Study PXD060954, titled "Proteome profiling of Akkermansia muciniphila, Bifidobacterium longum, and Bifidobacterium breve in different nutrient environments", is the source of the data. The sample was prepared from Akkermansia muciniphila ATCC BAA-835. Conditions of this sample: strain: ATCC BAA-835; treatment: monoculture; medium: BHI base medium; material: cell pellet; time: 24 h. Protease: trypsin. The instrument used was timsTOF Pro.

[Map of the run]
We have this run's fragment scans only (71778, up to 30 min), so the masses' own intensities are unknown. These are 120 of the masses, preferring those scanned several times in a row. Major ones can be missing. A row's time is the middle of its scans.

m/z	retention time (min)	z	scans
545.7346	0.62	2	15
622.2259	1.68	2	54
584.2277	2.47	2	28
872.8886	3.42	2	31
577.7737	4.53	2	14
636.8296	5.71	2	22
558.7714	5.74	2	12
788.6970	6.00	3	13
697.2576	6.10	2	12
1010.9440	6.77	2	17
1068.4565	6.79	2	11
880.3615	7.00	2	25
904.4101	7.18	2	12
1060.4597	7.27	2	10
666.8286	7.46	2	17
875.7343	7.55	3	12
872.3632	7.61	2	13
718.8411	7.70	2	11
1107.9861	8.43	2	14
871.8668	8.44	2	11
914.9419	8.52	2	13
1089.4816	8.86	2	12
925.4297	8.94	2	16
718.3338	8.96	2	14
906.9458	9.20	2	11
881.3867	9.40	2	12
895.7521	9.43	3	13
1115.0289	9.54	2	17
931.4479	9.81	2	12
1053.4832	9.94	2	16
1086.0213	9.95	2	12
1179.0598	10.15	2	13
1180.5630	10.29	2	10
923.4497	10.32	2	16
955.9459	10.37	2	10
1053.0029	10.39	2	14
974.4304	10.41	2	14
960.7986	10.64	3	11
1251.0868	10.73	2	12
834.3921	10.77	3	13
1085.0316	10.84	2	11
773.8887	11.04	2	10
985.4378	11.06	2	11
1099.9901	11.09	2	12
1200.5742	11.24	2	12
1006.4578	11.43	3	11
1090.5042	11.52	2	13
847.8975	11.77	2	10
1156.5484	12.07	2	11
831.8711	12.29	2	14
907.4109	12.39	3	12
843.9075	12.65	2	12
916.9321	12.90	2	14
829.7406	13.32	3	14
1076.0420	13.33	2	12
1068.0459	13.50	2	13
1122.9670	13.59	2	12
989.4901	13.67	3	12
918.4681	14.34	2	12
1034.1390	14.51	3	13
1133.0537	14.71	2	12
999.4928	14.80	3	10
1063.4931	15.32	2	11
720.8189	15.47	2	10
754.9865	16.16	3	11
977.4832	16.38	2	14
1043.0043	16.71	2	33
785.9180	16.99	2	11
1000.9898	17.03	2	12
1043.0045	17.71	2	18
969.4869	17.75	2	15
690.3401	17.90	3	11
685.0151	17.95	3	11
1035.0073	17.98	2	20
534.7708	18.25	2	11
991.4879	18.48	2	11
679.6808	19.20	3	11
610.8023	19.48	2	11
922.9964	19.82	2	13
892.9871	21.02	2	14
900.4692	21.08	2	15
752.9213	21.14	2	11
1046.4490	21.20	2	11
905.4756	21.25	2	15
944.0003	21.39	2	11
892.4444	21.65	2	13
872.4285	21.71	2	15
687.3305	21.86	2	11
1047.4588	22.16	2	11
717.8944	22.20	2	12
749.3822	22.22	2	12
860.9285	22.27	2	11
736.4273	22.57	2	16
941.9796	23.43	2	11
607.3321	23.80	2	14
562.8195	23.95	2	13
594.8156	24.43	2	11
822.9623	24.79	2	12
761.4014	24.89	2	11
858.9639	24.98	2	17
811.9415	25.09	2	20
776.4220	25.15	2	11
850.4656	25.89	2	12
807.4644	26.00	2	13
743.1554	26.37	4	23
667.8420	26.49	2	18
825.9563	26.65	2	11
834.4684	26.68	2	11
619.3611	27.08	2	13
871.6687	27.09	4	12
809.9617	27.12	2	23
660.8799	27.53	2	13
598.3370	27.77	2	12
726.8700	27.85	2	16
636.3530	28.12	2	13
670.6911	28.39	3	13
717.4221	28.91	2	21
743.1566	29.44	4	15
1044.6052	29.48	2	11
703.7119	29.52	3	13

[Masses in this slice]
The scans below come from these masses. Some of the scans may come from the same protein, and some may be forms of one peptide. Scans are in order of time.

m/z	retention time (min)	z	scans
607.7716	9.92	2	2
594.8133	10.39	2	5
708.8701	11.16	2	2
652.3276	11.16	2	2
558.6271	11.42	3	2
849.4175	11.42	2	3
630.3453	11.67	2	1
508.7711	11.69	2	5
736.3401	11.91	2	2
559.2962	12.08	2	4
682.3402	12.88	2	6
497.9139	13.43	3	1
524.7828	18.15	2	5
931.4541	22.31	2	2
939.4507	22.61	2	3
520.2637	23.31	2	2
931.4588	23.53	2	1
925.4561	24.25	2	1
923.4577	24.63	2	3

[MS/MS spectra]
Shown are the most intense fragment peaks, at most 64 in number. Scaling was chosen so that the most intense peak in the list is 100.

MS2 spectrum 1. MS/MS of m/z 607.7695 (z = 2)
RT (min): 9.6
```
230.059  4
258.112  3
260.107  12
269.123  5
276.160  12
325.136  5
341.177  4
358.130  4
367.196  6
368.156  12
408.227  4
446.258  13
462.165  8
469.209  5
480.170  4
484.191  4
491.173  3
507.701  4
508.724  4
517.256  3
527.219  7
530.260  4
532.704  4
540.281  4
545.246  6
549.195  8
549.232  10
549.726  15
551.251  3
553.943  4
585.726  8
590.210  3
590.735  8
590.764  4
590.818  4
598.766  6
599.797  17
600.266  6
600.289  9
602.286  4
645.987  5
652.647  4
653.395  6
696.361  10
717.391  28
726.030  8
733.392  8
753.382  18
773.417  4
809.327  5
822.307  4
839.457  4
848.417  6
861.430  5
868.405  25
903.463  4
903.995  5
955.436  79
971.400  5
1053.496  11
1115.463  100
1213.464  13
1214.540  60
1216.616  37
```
Assigned peaks: y2 = 276.160, y4 = 446.258, y6 = 696.361, y7 = 753.382, y8 = 868.405, y9 = 955.436, y10 = 1115.463, b2 = 260.107, b4 = 462.165, y9-18(2+) = 469.209, y10-18(2+) = 549.232, y10-17(2+) = 549.726, parent-18(2+) = 598.766, parent = 1214.540
Top candidate: VC[Carbamidomethyl]SDGSYGIEK
Estimated probability: 0.99
Close rivals: none found
Source protein: Malate dehydrogenase (mdh, B2UKY5)

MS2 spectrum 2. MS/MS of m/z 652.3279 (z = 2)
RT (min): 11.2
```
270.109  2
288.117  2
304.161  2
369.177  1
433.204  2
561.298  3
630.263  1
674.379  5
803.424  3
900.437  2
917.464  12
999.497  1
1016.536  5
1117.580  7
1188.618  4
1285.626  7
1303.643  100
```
Assigned peaks: y2 = 304.161, y3 = 433.204, y4 = 561.298, y5 = 674.379, y6 = 803.424, y7 = 917.464, y8 = 1016.536, y9 = 1117.580, y10 = 1188.618, b3 = 288.117, b6 = 630.263, y7-17 = 900.437, y8-17 = 999.497, b3-18 = 270.109, b4-18 = 369.177, parent = 1303.643
Top candidate: DATVNELKEER
Estimated probability: 0.99
Close rivals: none found
Source protein: Malate dehydrogenase (mdh, B2UKY5)

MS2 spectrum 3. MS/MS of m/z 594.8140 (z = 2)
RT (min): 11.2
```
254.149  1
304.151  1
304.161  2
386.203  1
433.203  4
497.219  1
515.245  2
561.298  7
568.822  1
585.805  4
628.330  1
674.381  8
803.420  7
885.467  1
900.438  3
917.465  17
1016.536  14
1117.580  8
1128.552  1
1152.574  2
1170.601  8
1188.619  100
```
Against scan 2, the neutral mass is about 115.03 Da lighter. Recurring here: scan 2's y2, y3, y4, y5, y6, y7, y8 and y9. Moved by the same mass: that scan's b6 to 515.245 (b5 here).
Assigned peaks: y2 = 304.161, y3 = 433.203, y4 = 561.298, y5 = 674.381, y6 = 803.420, y7 = 917.465, y8 = 1016.536, y9 = 1117.580, b4 = 386.203, b5 = 515.245, b6 = 628.330, b8 = 885.467, y7-17 = 900.438, b3-18 = 254.149, parent-18(2+) = 585.805, parent = 1188.619
Top candidate: ATVNELKEER
Estimated probability: 0.99
Close rivals: none found
Source protein: Malate dehydrogenase (mdh, B2UKY5)

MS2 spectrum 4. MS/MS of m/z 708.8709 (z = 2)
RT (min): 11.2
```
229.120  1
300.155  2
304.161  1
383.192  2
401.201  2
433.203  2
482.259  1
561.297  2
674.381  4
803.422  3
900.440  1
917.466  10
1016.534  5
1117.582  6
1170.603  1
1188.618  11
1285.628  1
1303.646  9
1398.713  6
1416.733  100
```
Relative to scan 2, this peptide measures about 113.09 Da heavier. Recurring here: scan 2's y3, y4, y5, y6, y7, y8, y9 and y10. Shifted by that mass: that scan's b3 to 401.201 (b4 here).
Assigned peaks: y2 = 304.161, y3 = 433.203, y4 = 561.297, y5 = 674.381, y6 = 803.422, y7 = 917.466, y8 = 1016.534, y9 = 1117.582, y10 = 1188.618, y11 = 1303.646, b2 = 229.120, b3 = 300.155, b4 = 401.201, y7-17 = 900.440, y10-18 = 1170.603, y11-18 = 1285.628, b4-18 = 383.192, b5-18 = 482.259, parent = 1416.733
Top candidate: IDATVNELKEER
Estimated probability: 0.99
Close rivals: none found
Source protein: Malate dehydrogenase (mdh, B2UKY5)

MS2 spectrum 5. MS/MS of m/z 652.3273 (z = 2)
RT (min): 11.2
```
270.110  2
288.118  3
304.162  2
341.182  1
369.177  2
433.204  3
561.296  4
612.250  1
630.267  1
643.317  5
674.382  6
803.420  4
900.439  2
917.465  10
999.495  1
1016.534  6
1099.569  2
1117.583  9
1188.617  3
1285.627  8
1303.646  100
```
The same precursor as scan 2 and at about the same time. Shared peaks include that scan's y3, y4, y5, y6, y7, y8, y9 and y10.
Assigned peaks: y2 = 304.162, y3 = 433.204, y4 = 561.296, y5 = 674.382, y6 = 803.420, y7 = 917.465, y8 = 1016.534, y9 = 1117.583, y10 = 1188.617, b3 = 288.118, b6 = 630.267, y7-17 = 900.439, y9-18 = 1099.569, b3-18 = 270.110, b4-18 = 369.177, parent-18(2+) = 643.317, parent = 1303.646
Top candidate: DATVNELKEER
Estimated probability: 0.99
Close rivals: none found
Source protein: Malate dehydrogenase (mdh, B2UKY5)

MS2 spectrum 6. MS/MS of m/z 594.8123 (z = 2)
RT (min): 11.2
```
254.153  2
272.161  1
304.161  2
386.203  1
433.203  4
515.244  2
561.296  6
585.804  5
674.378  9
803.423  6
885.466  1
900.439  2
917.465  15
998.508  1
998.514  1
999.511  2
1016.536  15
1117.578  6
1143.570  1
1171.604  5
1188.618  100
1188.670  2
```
Same precursor as scan 3 and at about the same time. Recurring here: scan 3's y2, y3, y4, y5, y6, y7, y8 and y9.
Assigned peaks: y2 = 304.161, y3 = 433.203, y4 = 561.296, y5 = 674.378, y6 = 803.423, y7 = 917.465, y8 = 1016.536, y9 = 1117.578, b3 = 272.161, b4 = 386.203, b5 = 515.244, b8 = 885.466, y7-17 = 900.439, y8-18 = 998.514, y8-17 = 999.511, b3-18 = 254.153, parent-18(2+) = 585.804, parent = 1188.618
Top candidate: ATVNELKEER
Estimated probability: 0.99
Close rivals: none found
Source protein: Malate dehydrogenase (mdh, B2UKY5)

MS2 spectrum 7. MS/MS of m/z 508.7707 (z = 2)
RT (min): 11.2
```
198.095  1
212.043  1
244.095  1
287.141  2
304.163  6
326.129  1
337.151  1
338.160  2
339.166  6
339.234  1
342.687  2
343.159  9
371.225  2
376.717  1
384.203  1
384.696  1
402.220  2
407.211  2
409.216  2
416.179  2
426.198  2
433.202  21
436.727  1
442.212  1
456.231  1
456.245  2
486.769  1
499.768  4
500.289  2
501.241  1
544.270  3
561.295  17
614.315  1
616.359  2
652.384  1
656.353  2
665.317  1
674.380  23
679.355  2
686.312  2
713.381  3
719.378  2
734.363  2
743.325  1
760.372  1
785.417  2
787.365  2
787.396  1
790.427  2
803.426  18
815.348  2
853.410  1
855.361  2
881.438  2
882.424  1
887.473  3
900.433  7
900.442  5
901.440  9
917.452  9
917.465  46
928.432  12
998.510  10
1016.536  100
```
Relative to scan 6, this peptide measures about 172.08 Da lighter. Shared peaks include that scan's y2, y3, y4, y5, y6 and y7. Shifted by that mass: that scan's b5 to 343.159 (b3 here), b8 to 713.381 (b6 here).
Assigned peaks: y2 = 304.163, y3 = 433.202, y4 = 561.295, y5 = 674.380, y6 = 803.426, y6(2+) = 402.220, y7 = 917.465, b3 = 343.159, b4 = 456.245, b6 = 713.381, y3-17 = 416.179, y4-17 = 544.270, y6-18 = 785.417, y7-17 = 900.442, b3-17 = 326.129, parent-18(2+) = 499.768, parent = 1016.536, internal ELK = 371.225
Top candidate: VNELKEER
Estimated probability: 0.99
Close rivals: none found
Source protein: Malate dehydrogenase (mdh, B2UKY5)

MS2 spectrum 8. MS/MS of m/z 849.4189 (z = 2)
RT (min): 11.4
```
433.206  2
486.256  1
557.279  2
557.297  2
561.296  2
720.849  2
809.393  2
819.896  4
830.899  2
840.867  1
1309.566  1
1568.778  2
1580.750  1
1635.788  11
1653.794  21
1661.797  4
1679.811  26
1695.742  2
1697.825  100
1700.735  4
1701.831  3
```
Assigned peaks: y3 = 433.206, y4 = 561.296, y12(2+) = 720.849, y13 = 1568.778, b4 = 486.256, b5 = 557.297, parent = 1697.825
Top candidate: EKIDATVNELKEER + an aluminium ion in place of three protons (+23.958 Da) (site open)
Estimated probability: 0.40
Close rivals: none found
Source protein: Malate dehydrogenase (mdh, B2UKY5), if the peptide is right

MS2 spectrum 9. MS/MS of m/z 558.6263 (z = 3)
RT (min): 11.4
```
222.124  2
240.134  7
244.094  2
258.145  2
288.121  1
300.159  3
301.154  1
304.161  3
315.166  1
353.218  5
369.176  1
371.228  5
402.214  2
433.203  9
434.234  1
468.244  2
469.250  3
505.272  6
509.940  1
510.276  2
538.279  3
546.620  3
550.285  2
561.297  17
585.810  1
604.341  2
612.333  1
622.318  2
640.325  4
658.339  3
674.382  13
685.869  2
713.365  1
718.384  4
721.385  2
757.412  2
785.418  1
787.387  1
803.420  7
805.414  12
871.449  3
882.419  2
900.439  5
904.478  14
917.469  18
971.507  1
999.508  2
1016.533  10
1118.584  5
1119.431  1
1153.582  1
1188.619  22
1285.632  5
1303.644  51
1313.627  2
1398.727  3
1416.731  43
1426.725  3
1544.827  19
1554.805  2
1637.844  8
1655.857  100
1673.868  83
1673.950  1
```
Against scan 4, the neutral mass is about 257.13 Da heavier. The peaks in common include scan 4's y3, y4, y5, y6, y7, y8, y10 and y11. Shifted by that mass: that scan's b4 to 658.339 (b6 here).
Assigned peaks: y2 = 304.161, y3 = 433.203, y4 = 561.297, y5 = 674.382, y6 = 803.420, y6(2+) = 402.214, y7 = 917.469, y8 = 1016.533, y10 = 1188.619, y11 = 1303.644, y12 = 1416.731, y13 = 1544.827, b2 = 258.145, b3 = 371.228, b6 = 658.339, b7 = 757.412, b8 = 871.449, y6-18 = 785.418, y7-17 = 900.439, y8-17 = 999.508, y9-18(2+) = 550.285, y10-18(2+) = 585.810, y11-18 = 1285.632, y12-18 = 1398.727, b2-18 = 240.134, b3-18 = 353.218, b4-18 = 468.244, b6-18 = 640.325, b11-18(2+) = 612.333, parent = 1673.868, internal NE = 244.094, internal DAT = 288.121, internal TVN = 315.166
Top candidate: EKIDATVNELKEER
Estimated probability: 0.99
Close rivals: none found
Source protein: Malate dehydrogenase (mdh, B2UKY5)

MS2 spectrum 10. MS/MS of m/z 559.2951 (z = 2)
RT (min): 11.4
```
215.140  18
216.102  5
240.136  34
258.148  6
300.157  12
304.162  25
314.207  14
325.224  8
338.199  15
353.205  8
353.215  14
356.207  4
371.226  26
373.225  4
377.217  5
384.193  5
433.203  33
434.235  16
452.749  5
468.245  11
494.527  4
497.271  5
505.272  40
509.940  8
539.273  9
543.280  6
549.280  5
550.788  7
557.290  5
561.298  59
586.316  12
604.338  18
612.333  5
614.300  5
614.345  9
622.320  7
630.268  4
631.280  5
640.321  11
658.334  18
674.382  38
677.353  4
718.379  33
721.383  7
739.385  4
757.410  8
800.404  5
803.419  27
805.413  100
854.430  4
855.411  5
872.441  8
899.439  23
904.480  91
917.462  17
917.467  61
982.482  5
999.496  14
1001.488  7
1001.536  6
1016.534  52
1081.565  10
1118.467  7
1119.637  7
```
Against scan 6, the neutral mass is about 71.03 Da lighter. Shared peaks include scan 6's y2, y3, y4, y5, y6, y7 and y8.
Assigned peaks: y2 = 304.162, y3 = 433.203, y4 = 561.298, y5 = 674.382, y6 = 803.419, y7 = 917.467, y8 = 1016.534, b5 = 557.290, internal ELK-18 = 353.215, internal ELK = 371.226
Top candidate: TVNELKEER
Estimated probability: 0.99
Close rivals: none found
Source protein: Malate dehydrogenase (mdh, B2UKY5)

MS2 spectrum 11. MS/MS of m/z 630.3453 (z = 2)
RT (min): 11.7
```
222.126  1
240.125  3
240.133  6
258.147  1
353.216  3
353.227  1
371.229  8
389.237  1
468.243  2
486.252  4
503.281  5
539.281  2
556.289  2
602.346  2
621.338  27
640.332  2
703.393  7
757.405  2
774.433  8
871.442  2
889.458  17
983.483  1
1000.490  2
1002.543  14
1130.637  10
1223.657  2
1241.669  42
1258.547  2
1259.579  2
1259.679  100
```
Compared with scan 9, the neutral mass is about 414.18 Da lighter. Shared peaks include scan 9's b2, b3, b7 and b8. Moved by the same mass: that scan's y6 to 389.237 (y3 here), y7 to 503.281 (y4 here), y8 to 602.346 (y5 here), y10 to 774.433 (y7 here), y11 to 889.458 (y8 here).
Assigned peaks: y3 = 389.237, y4 = 503.281, y5 = 602.346, y6 = 703.393, y7 = 774.433, y8 = 889.458, y9 = 1002.543, y10 = 1130.637, b2 = 258.147, b3 = 371.229, b4 = 486.252, b7 = 757.405, b8 = 871.442, b9 = 1000.490, b2-18 = 240.133, b3-18 = 353.216, b4-18 = 468.243, b5-18 = 539.281, b6-18 = 640.332, parent-18(2+) = 621.338, parent = 1259.679
Top candidate: EKIDATVNELK
Estimated probability: 0.99
Close rivals: none found
Source protein: Malate dehydrogenase (mdh, B2UKY5)

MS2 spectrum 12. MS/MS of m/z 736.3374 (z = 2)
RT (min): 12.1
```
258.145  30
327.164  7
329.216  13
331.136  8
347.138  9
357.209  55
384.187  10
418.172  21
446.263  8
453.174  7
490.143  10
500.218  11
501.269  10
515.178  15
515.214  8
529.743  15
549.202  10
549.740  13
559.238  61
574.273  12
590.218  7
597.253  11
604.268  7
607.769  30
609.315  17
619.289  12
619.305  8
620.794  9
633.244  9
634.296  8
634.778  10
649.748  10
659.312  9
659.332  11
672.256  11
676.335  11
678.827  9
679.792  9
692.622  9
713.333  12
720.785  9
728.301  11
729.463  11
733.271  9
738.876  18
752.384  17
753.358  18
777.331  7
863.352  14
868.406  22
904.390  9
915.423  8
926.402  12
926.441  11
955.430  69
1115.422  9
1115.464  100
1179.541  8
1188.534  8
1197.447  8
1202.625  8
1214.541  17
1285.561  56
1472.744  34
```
Relative to scan 1, this peptide measures about 257.14 Da heavier. Shared peaks include that scan's y4, y8, y9 and y10.
Assigned peaks: y4 = 446.263, y5 = 609.315, y8 = 868.406, y9 = 955.430, y10 = 1115.464, y11 = 1214.541, y11(2+) = 607.769, y12 = 1285.561, b3 = 258.145, b4 = 357.209, b6 = 604.268, b9 = 863.352, y12-18(2+) = 634.296, y12-17(2+) = 634.778, a4 = 329.216, internal VC[Carbamidomethyl]S = 347.138, internal AVC[Carbamidomethyl]S = 418.172
Top candidate: SVAVC[Carbamidomethyl]SDGSYGIEK
Estimated probability: 0.99
Close rivals: none found
Source protein: Malate dehydrogenase (mdh, B2UKY5)

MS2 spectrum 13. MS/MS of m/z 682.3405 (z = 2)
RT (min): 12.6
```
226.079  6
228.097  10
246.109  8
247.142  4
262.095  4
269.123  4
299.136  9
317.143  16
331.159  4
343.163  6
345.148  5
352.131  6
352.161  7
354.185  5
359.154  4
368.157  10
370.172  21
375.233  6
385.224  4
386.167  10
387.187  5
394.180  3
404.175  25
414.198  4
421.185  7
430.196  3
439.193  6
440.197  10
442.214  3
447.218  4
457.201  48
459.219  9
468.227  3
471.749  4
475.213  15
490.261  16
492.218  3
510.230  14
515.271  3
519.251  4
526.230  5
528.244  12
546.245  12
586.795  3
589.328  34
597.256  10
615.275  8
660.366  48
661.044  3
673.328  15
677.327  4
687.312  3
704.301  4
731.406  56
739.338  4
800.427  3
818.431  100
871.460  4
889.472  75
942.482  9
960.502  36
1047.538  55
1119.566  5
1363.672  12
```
Assigned peaks: y3 = 375.233, y4 = 490.261, y5 = 589.328, y6 = 660.366, y7 = 731.406, y8 = 818.431, y9 = 889.472, y10 = 960.502, y11 = 1047.538, b3 = 246.109, b4 = 317.143, b5 = 404.175, b6 = 475.213, b7 = 546.245, y8-18 = 800.427, y9-18 = 871.460, y10-18 = 942.482, y10-18(2+) = 471.749, y11-18(2+) = 515.271, y13-17(2+) = 586.795, b3-18 = 228.097, b4-18 = 299.136, b5-18 = 386.167, b6-18 = 457.201, b7-18 = 528.244, b8-18 = 615.275, a6 = 447.218, parent-18(2+) = 673.328, parent = 1363.672, internal AVDT = 387.187
Top candidate: SSAASAASAAVDTVR
Estimated probability: 0.99
Close rivals: none found
Source protein: Malate dehydrogenase (mdh, B2UKY5)

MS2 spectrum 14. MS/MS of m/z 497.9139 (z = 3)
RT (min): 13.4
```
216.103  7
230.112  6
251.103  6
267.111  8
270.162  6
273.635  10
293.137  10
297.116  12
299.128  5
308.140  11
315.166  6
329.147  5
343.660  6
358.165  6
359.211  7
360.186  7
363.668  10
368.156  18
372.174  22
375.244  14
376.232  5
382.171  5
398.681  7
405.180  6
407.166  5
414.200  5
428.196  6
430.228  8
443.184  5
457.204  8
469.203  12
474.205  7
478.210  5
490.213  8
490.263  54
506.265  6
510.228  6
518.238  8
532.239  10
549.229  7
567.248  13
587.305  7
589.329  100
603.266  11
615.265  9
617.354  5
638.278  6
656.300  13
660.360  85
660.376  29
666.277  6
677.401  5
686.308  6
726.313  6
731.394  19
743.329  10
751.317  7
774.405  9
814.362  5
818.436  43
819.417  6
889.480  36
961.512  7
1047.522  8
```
Relative to scan 13, this peptide measures about 128.05 Da heavier. Recurring here: scan 13's y4, y5, y6, y7, y8 and y9. Moved by the same mass: scan 13's b5 to 532.239 (b7 here), b6 to 603.266 (b8 here).
Assigned peaks: y4 = 490.263, y5 = 589.329, y6 = 660.360, y7 = 731.394, y8 = 818.436, y9 = 889.480, b7 = 532.239, b8 = 603.266, b9-18 = 656.300, b10-18 = 743.329, b11-18 = 814.362, internal SAA = 230.112
Top candidate: GASSAASAASAAVDTVR
Estimated probability: 0.90
Close rivals: none found
Source protein: Malate dehydrogenase (mdh, B2UKY5)

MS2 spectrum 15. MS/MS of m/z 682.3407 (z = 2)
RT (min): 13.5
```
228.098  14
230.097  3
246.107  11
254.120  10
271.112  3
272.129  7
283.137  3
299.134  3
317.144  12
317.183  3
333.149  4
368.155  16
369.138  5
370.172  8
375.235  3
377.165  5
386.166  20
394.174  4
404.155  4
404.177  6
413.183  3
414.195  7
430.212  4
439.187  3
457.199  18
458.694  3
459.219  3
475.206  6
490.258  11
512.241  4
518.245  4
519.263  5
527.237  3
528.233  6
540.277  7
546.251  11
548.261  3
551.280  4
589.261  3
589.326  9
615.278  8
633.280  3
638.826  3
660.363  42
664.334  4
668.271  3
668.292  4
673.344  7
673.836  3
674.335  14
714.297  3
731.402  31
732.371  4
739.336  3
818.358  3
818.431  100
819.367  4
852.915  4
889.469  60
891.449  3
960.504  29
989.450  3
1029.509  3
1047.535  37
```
The same precursor as scan 13. The peaks in common include scan 13's y4, y5, y6, y7, y8, y9, y10 and y11.
Assigned peaks: y3 = 375.235, y4 = 490.258, y5 = 589.326, y6 = 660.363, y7 = 731.402, y8 = 818.431, y9 = 889.469, y10 = 960.504, y11 = 1047.535, y14(2+) = 638.826, b3 = 246.107, b4 = 317.144, b5 = 404.177, b6 = 475.206, b7 = 546.251, b8 = 633.280, b12 = 989.450, y12-17(2+) = 551.280, b3-18 = 228.098, b4-18 = 299.134, b5-18 = 386.166, b6-18 = 457.199, b7-18 = 528.233, b8-18 = 615.278, parent-18(2+) = 673.344, parent-17(2+) = 673.836
Top candidate: SSAASAASAAVDTVR
Estimated probability: 0.99
Close rivals: none found
Source protein: Malate dehydrogenase (mdh, B2UKY5)

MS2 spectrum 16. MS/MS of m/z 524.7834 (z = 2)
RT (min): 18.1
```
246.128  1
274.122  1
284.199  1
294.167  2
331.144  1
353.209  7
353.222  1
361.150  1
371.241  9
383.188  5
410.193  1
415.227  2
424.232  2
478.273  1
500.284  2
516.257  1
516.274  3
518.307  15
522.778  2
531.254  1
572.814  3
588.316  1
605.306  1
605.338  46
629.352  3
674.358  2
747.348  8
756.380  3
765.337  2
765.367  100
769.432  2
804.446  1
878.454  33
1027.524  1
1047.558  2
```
Assigned peaks: y3 = 371.241, y4 = 518.307, y5 = 605.338, y6 = 765.367, y6(2+) = 383.188, y7 = 878.454, b3 = 284.199, b5 = 531.254, y5-17 = 588.316, y5-18(2+) = 294.167, y6-18 = 747.348, parent-17(2+) = 516.274, internal IC[Carbamidomethyl]-28 = 246.128, internal IC[Carbamidomethyl] = 274.122, internal IC[Carbamidomethyl]S = 361.150
Top candidate: GLIC[Carbamidomethyl]SFPVR
Estimated probability: 0.99
Close rivals: none found
Source protein: Malate dehydrogenase (mdh, B2UKY5)

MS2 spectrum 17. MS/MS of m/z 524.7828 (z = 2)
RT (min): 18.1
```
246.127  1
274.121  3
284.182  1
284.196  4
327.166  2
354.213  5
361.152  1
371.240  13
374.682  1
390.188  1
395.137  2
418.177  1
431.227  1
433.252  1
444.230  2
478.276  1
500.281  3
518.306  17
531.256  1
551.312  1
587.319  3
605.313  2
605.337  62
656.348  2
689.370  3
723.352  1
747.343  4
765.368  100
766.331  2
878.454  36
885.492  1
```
Same precursor as scan 16 and at about the same time. Shared peaks include that scan's b3, b5, y3, y4, y5, y6 and y7.
Assigned peaks: y3 = 371.240, y4 = 518.306, y5 = 605.337, y6 = 765.368, y7 = 878.454, b3 = 284.196, b4 = 444.230, b5 = 531.256, y3-17 = 354.213, y5-18 = 587.319, internal IC[Carbamidomethyl]-28 = 246.127, internal IC[Carbamidomethyl] = 274.121, internal IC[Carbamidomethyl]S = 361.152, internal C[Carbamidomethyl]SF = 395.137, internal SFPV = 431.227
Top candidate: GLIC[Carbamidomethyl]SFPVR
Estimated probability: 0.99
Close rivals: none found
Source protein: Malate dehydrogenase (mdh, B2UKY5)

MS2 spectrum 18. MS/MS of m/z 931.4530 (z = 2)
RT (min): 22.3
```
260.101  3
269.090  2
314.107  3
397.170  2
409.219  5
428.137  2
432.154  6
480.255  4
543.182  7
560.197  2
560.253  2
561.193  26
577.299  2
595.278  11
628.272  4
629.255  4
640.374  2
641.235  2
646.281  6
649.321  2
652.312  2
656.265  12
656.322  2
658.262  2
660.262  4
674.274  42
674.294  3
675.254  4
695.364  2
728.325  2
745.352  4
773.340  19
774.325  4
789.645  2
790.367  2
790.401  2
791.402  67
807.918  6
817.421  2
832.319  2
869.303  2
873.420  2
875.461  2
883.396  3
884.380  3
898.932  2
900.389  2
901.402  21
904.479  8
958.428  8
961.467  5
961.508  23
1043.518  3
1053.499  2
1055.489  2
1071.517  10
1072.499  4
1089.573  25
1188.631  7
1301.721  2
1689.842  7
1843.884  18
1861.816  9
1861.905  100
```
Assigned peaks: y3 = 409.219, y4 = 480.255, y5 = 595.278, y7 = 791.402, y8 = 904.479, y9 = 961.508, y10 = 1089.573, y11 = 1188.631, y12 = 1301.721, y15 = 1689.842, b4 = 432.154, b5 = 561.193, b6 = 674.274, b7 = 773.340, b8 = 901.402, b9 = 958.428, b10 = 1071.517, y14-18(2+) = 807.918, b5-18 = 543.182, b6-18 = 656.265, b8-18 = 883.396, b8-17 = 884.380, b10-18 = 1053.499, a6 = 646.281, a7 = 745.352, a10 = 1043.518, parent = 1861.905, internal GW[Oxidation] = 260.101
Top candidate: DGGW[Oxidation]EIVQGLPVDAFSR
Estimated probability: 0.70
Close rivals: none found
Source protein: Malate dehydrogenase (mdh, B2UKY5), if the peptide is right

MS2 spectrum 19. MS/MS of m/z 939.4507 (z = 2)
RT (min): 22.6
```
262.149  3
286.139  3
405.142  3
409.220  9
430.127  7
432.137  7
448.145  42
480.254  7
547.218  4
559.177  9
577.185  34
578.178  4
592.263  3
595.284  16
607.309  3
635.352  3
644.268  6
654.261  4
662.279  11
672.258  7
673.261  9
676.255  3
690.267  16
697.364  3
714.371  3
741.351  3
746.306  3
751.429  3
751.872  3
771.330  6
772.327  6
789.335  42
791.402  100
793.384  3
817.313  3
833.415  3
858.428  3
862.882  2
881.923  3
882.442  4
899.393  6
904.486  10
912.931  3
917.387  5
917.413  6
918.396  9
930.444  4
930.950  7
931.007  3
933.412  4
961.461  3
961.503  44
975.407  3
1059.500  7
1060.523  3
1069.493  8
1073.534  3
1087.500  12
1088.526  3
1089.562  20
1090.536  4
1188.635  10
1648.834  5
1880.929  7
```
Assigned peaks: y2 = 262.149, y3 = 409.220, y4 = 480.254, y5 = 595.284, y7 = 791.402, y8 = 904.486, y9 = 961.503, y10 = 1089.562, y11 = 1188.635, y14 = 1648.834, y16(2+) = 881.923, b4 = 448.145, b5 = 577.185, b6 = 690.267, b7 = 789.335, b8 = 917.387, b10 = 1087.500, b4-18 = 430.127, b5-18 = 559.177, b6-18 = 672.258, b7-18 = 771.330, b8-18 = 899.393, b10-18 = 1069.493, a6 = 662.279, a10 = 1059.500, parent-18(2+) = 930.444, parent-17(2+) = 930.950, internal VDA = 286.139, internal GW[Dioxidation]E = 405.142
Top candidate: DGGW[Dioxidation]EIVQGLPVDAFSR
Estimated probability: 0.90
Close rivals: none found
Source protein: Malate dehydrogenase (mdh, B2UKY5)

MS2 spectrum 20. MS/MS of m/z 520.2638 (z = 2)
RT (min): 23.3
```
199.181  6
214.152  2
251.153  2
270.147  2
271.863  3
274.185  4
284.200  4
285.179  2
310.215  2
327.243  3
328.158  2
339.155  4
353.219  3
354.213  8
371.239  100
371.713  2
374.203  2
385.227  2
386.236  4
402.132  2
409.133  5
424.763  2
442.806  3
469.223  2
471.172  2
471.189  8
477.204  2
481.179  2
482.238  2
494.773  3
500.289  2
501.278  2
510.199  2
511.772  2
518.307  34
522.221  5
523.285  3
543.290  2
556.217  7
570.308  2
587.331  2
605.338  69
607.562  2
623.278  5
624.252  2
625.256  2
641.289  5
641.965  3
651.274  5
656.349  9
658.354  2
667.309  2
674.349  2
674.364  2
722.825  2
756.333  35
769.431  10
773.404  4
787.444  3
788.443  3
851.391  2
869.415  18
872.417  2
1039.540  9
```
Against scan 17, the neutral mass is about 9.04 Da lighter. The peaks in common include that scan's y3, y4 and y5. Moved by the same mass: that scan's b5 to 522.221, y6 to 756.333, y7 to 869.415.
Assigned peaks: y2 = 274.185, y3 = 371.239, y4 = 518.307, y5 = 605.338, y6 = 756.333, y7 = 869.415, b5 = 522.221, y3-17 = 354.213, y4-17 = 501.278, y5-18 = 587.331, b6-18 = 651.274
Top candidate: GLIC[Trioxidation]SFPVR
Estimated probability: 0.90
Close rivals: none found
Source protein: Malate dehydrogenase (mdh, B2UKY5)

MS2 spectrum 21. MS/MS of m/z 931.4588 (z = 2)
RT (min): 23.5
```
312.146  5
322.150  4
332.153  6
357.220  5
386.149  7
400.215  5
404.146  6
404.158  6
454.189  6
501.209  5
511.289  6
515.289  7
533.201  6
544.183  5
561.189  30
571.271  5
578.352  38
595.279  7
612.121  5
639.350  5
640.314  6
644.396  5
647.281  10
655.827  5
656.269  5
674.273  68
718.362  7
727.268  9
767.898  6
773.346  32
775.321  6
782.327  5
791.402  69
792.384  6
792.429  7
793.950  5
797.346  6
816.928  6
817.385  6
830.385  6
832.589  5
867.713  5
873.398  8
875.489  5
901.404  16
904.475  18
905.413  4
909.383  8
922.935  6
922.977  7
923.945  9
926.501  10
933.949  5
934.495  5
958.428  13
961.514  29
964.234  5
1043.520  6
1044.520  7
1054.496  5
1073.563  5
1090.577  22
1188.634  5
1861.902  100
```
Compared with scan 19, the neutral mass is about 15.98 Da lighter. Recurring here: scan 19's y5, y7, y8, y9 and y11. Moved by the same mass: that scan's b5 to 561.189, b6 to 674.273, b7 to 773.346, b8 to 901.404.
Assigned peaks: y5 = 595.279, y7 = 791.402, y8 = 904.475, y9 = 961.514, y11 = 1188.634, y14(2+) = 816.928, b5 = 561.189, b6 = 674.273, b7 = 773.346, b8 = 901.404, b9 = 958.428, b6-18 = 656.269, b10-17 = 1054.496, a5 = 533.201, parent-17(2+) = 922.935, parent = 1861.902
Top candidate: DGGW[Oxidation]EIVQGLPVDAFSR
Estimated probability: 0.70
Close rivals: none found
Source protein: Malate dehydrogenase (mdh, B2UKY5), if the peptide is right

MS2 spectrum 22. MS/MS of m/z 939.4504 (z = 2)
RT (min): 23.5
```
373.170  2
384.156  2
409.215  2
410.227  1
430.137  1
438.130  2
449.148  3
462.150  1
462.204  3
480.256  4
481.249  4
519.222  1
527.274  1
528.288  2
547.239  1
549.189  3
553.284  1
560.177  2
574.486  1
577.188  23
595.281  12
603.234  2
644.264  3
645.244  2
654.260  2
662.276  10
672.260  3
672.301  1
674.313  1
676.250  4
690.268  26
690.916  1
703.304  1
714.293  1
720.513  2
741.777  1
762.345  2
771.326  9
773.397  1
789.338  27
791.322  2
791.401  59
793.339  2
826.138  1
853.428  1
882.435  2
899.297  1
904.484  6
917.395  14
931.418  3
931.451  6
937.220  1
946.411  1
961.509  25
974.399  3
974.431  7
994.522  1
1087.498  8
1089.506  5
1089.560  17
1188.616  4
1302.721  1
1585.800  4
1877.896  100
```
Same precursor as scan 19. Recurring here: scan 19's y3, y4, y5, y7, y8, y9, y10 and y11.
Assigned peaks: y3 = 409.215, y4 = 480.256, y5 = 595.281, y7 = 791.401, y8 = 904.484, y9 = 961.509, y9(2+) = 481.249, y10 = 1089.560, y11 = 1188.616, y15(2+) = 853.428, b5 = 577.188, b6 = 690.268, b7 = 789.338, b8 = 917.395, b9 = 974.431, b10 = 1087.498, y7-18 = 773.397, b4-18 = 430.137, b6-18 = 672.260, b7-18 = 771.326, a5 = 549.189, a6 = 662.276, parent = 1877.896
Top candidate: DGGW[Dioxidation]EIVQGLPVDAFSR
Estimated probability: 0.85
Close rivals: none found
Source protein: Malate dehydrogenase (mdh, B2UKY5)

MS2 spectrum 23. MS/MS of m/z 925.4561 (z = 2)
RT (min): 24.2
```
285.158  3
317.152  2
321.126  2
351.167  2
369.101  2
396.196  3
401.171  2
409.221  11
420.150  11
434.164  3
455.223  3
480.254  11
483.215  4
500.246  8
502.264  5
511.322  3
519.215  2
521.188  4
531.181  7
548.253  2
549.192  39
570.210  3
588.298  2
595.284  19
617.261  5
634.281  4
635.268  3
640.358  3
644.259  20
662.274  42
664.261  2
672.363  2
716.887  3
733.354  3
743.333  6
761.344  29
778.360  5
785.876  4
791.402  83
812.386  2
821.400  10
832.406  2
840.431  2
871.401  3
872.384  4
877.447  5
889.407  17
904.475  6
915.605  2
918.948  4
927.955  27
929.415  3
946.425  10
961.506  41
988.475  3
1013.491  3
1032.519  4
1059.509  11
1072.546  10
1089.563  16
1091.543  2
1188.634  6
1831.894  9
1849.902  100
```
Against scan 22, this peptide measures about 27.99 Da lighter. Shared peaks include scan 22's y3, y4, y5, y7, y9, y10 and y11. Shifted by that mass: that scan's b5 to 549.192, b6 to 662.274, b7 to 761.344, b8 to 889.407, b9 to 946.425.
Assigned peaks: y3 = 409.221, y4 = 480.254, y5 = 595.284, y7 = 791.402, y9 = 961.506, y10 = 1089.563, y11 = 1188.634, b4 = 420.150, b5 = 549.192, b6 = 662.274, b7 = 761.344, b8 = 889.407, b9 = 946.425, b10 = 1059.509, y10-17 = 1072.546, b5-18 = 531.181, b6-18 = 644.259, b7-18 = 743.333, b8-18 = 871.401, b8-17 = 872.384, a6 = 634.281, a7 = 733.354, parent = 1849.902, internal GGW[Trp->Kynurenin]E = 434.164
Top candidate: DGGW[Trp->Kynurenin]EIVQGLPVDAFSR
Estimated probability: 0.85
Close rivals: none found
Source protein: Malate dehydrogenase (mdh, B2UKY5)

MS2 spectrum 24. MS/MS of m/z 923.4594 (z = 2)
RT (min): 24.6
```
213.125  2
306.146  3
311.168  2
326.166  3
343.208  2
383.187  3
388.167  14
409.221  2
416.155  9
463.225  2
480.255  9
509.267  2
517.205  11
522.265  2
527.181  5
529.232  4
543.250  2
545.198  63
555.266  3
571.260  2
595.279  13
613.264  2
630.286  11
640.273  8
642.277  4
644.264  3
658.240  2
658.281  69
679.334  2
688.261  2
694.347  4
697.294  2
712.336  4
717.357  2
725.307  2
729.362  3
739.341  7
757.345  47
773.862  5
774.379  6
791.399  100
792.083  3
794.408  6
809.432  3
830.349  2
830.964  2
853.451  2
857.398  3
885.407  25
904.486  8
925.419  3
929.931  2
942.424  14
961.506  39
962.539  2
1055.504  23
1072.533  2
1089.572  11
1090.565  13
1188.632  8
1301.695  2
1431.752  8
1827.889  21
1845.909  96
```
Against scan 23, this peptide measures about 3.99 Da lighter. Recurring here: scan 23's y3, y4, y5, y7, y9, y10 and y11. Moved by the same mass: scan 23's b4 to 416.155, b5 to 545.198, b6 to 658.281, b7 to 757.345, b8 to 885.407.
Assigned peaks: y3 = 409.221, y4 = 480.255, y5 = 595.279, y6 = 694.347, y7 = 791.399, y8 = 904.486, y9 = 961.506, y10 = 1089.572, y11 = 1188.632, b4 = 416.155, b5 = 545.198, b6 = 658.281, b7 = 757.345, b8 = 885.407, b9 = 942.424, b10 = 1055.504, y4-17 = 463.225, y7-17 = 774.379, y10-17 = 1072.533, b5-18 = 527.181, b6-18 = 640.273, b7-18 = 739.341, a5 = 517.205, a6 = 630.286, parent = 1845.909, internal AFS = 306.146
Top candidate: DGGWEIVQGLPVDAFSR
Estimated probability: 0.99
Close rivals: none found
Source protein: Malate dehydrogenase (mdh, B2UKY5)

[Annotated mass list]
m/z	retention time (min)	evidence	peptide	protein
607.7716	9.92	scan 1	VC[Carbamidomethyl]SDGSYGIEK	mdh
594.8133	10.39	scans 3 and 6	ATVNELKEER	mdh
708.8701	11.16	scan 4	IDATVNELKEER	mdh
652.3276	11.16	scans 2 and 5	DATVNELKEER	mdh
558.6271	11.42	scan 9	EKIDATVNELKEER	mdh
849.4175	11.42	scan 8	EKIDATVNELKEER + an aluminium ion in place of three protons (+23.958 Da) (site open) (only a guess)	mdh, if the peptide is right
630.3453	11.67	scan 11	EKIDATVNELK	mdh
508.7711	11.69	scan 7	VNELKEER	mdh
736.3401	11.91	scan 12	SVAVC[Carbamidomethyl]SDGSYGIEK	mdh
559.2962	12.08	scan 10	TVNELKEER	mdh
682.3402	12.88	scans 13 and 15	SSAASAASAAVDTVR	mdh
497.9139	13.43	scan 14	GASSAASAASAAVDTVR	mdh
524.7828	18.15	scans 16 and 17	GLIC[Carbamidomethyl]SFPVR	mdh
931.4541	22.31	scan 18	DGGW[Oxidation]EIVQGLPVDAFSR (uncertain)	mdh, if the peptide is right
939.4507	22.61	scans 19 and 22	DGGW[Dioxidation]EIVQGLPVDAFSR	mdh
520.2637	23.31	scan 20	GLIC[Trioxidation]SFPVR	mdh
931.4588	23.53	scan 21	DGGW[Oxidation]EIVQGLPVDAFSR (uncertain)	mdh, if the peptide is right
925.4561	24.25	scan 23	DGGW[Trp->Kynurenin]EIVQGLPVDAFSR	mdh
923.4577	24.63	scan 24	DGGWEIVQGLPVDAFSR	mdh

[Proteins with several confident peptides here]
- Scans 1, 2, 3, 4, 5, 6, 7, 9, 10, 11, 12, 13, 14, 15, 16, 17, 19, 20, 22, 23 and 24: 13 peptides of Malate dehydrogenase (mdh, B2UKY5). These scans cover residues 235-251, 264-286 and 290-320 of its 329 residues. Scans 8, 18 and 21 may belong here too.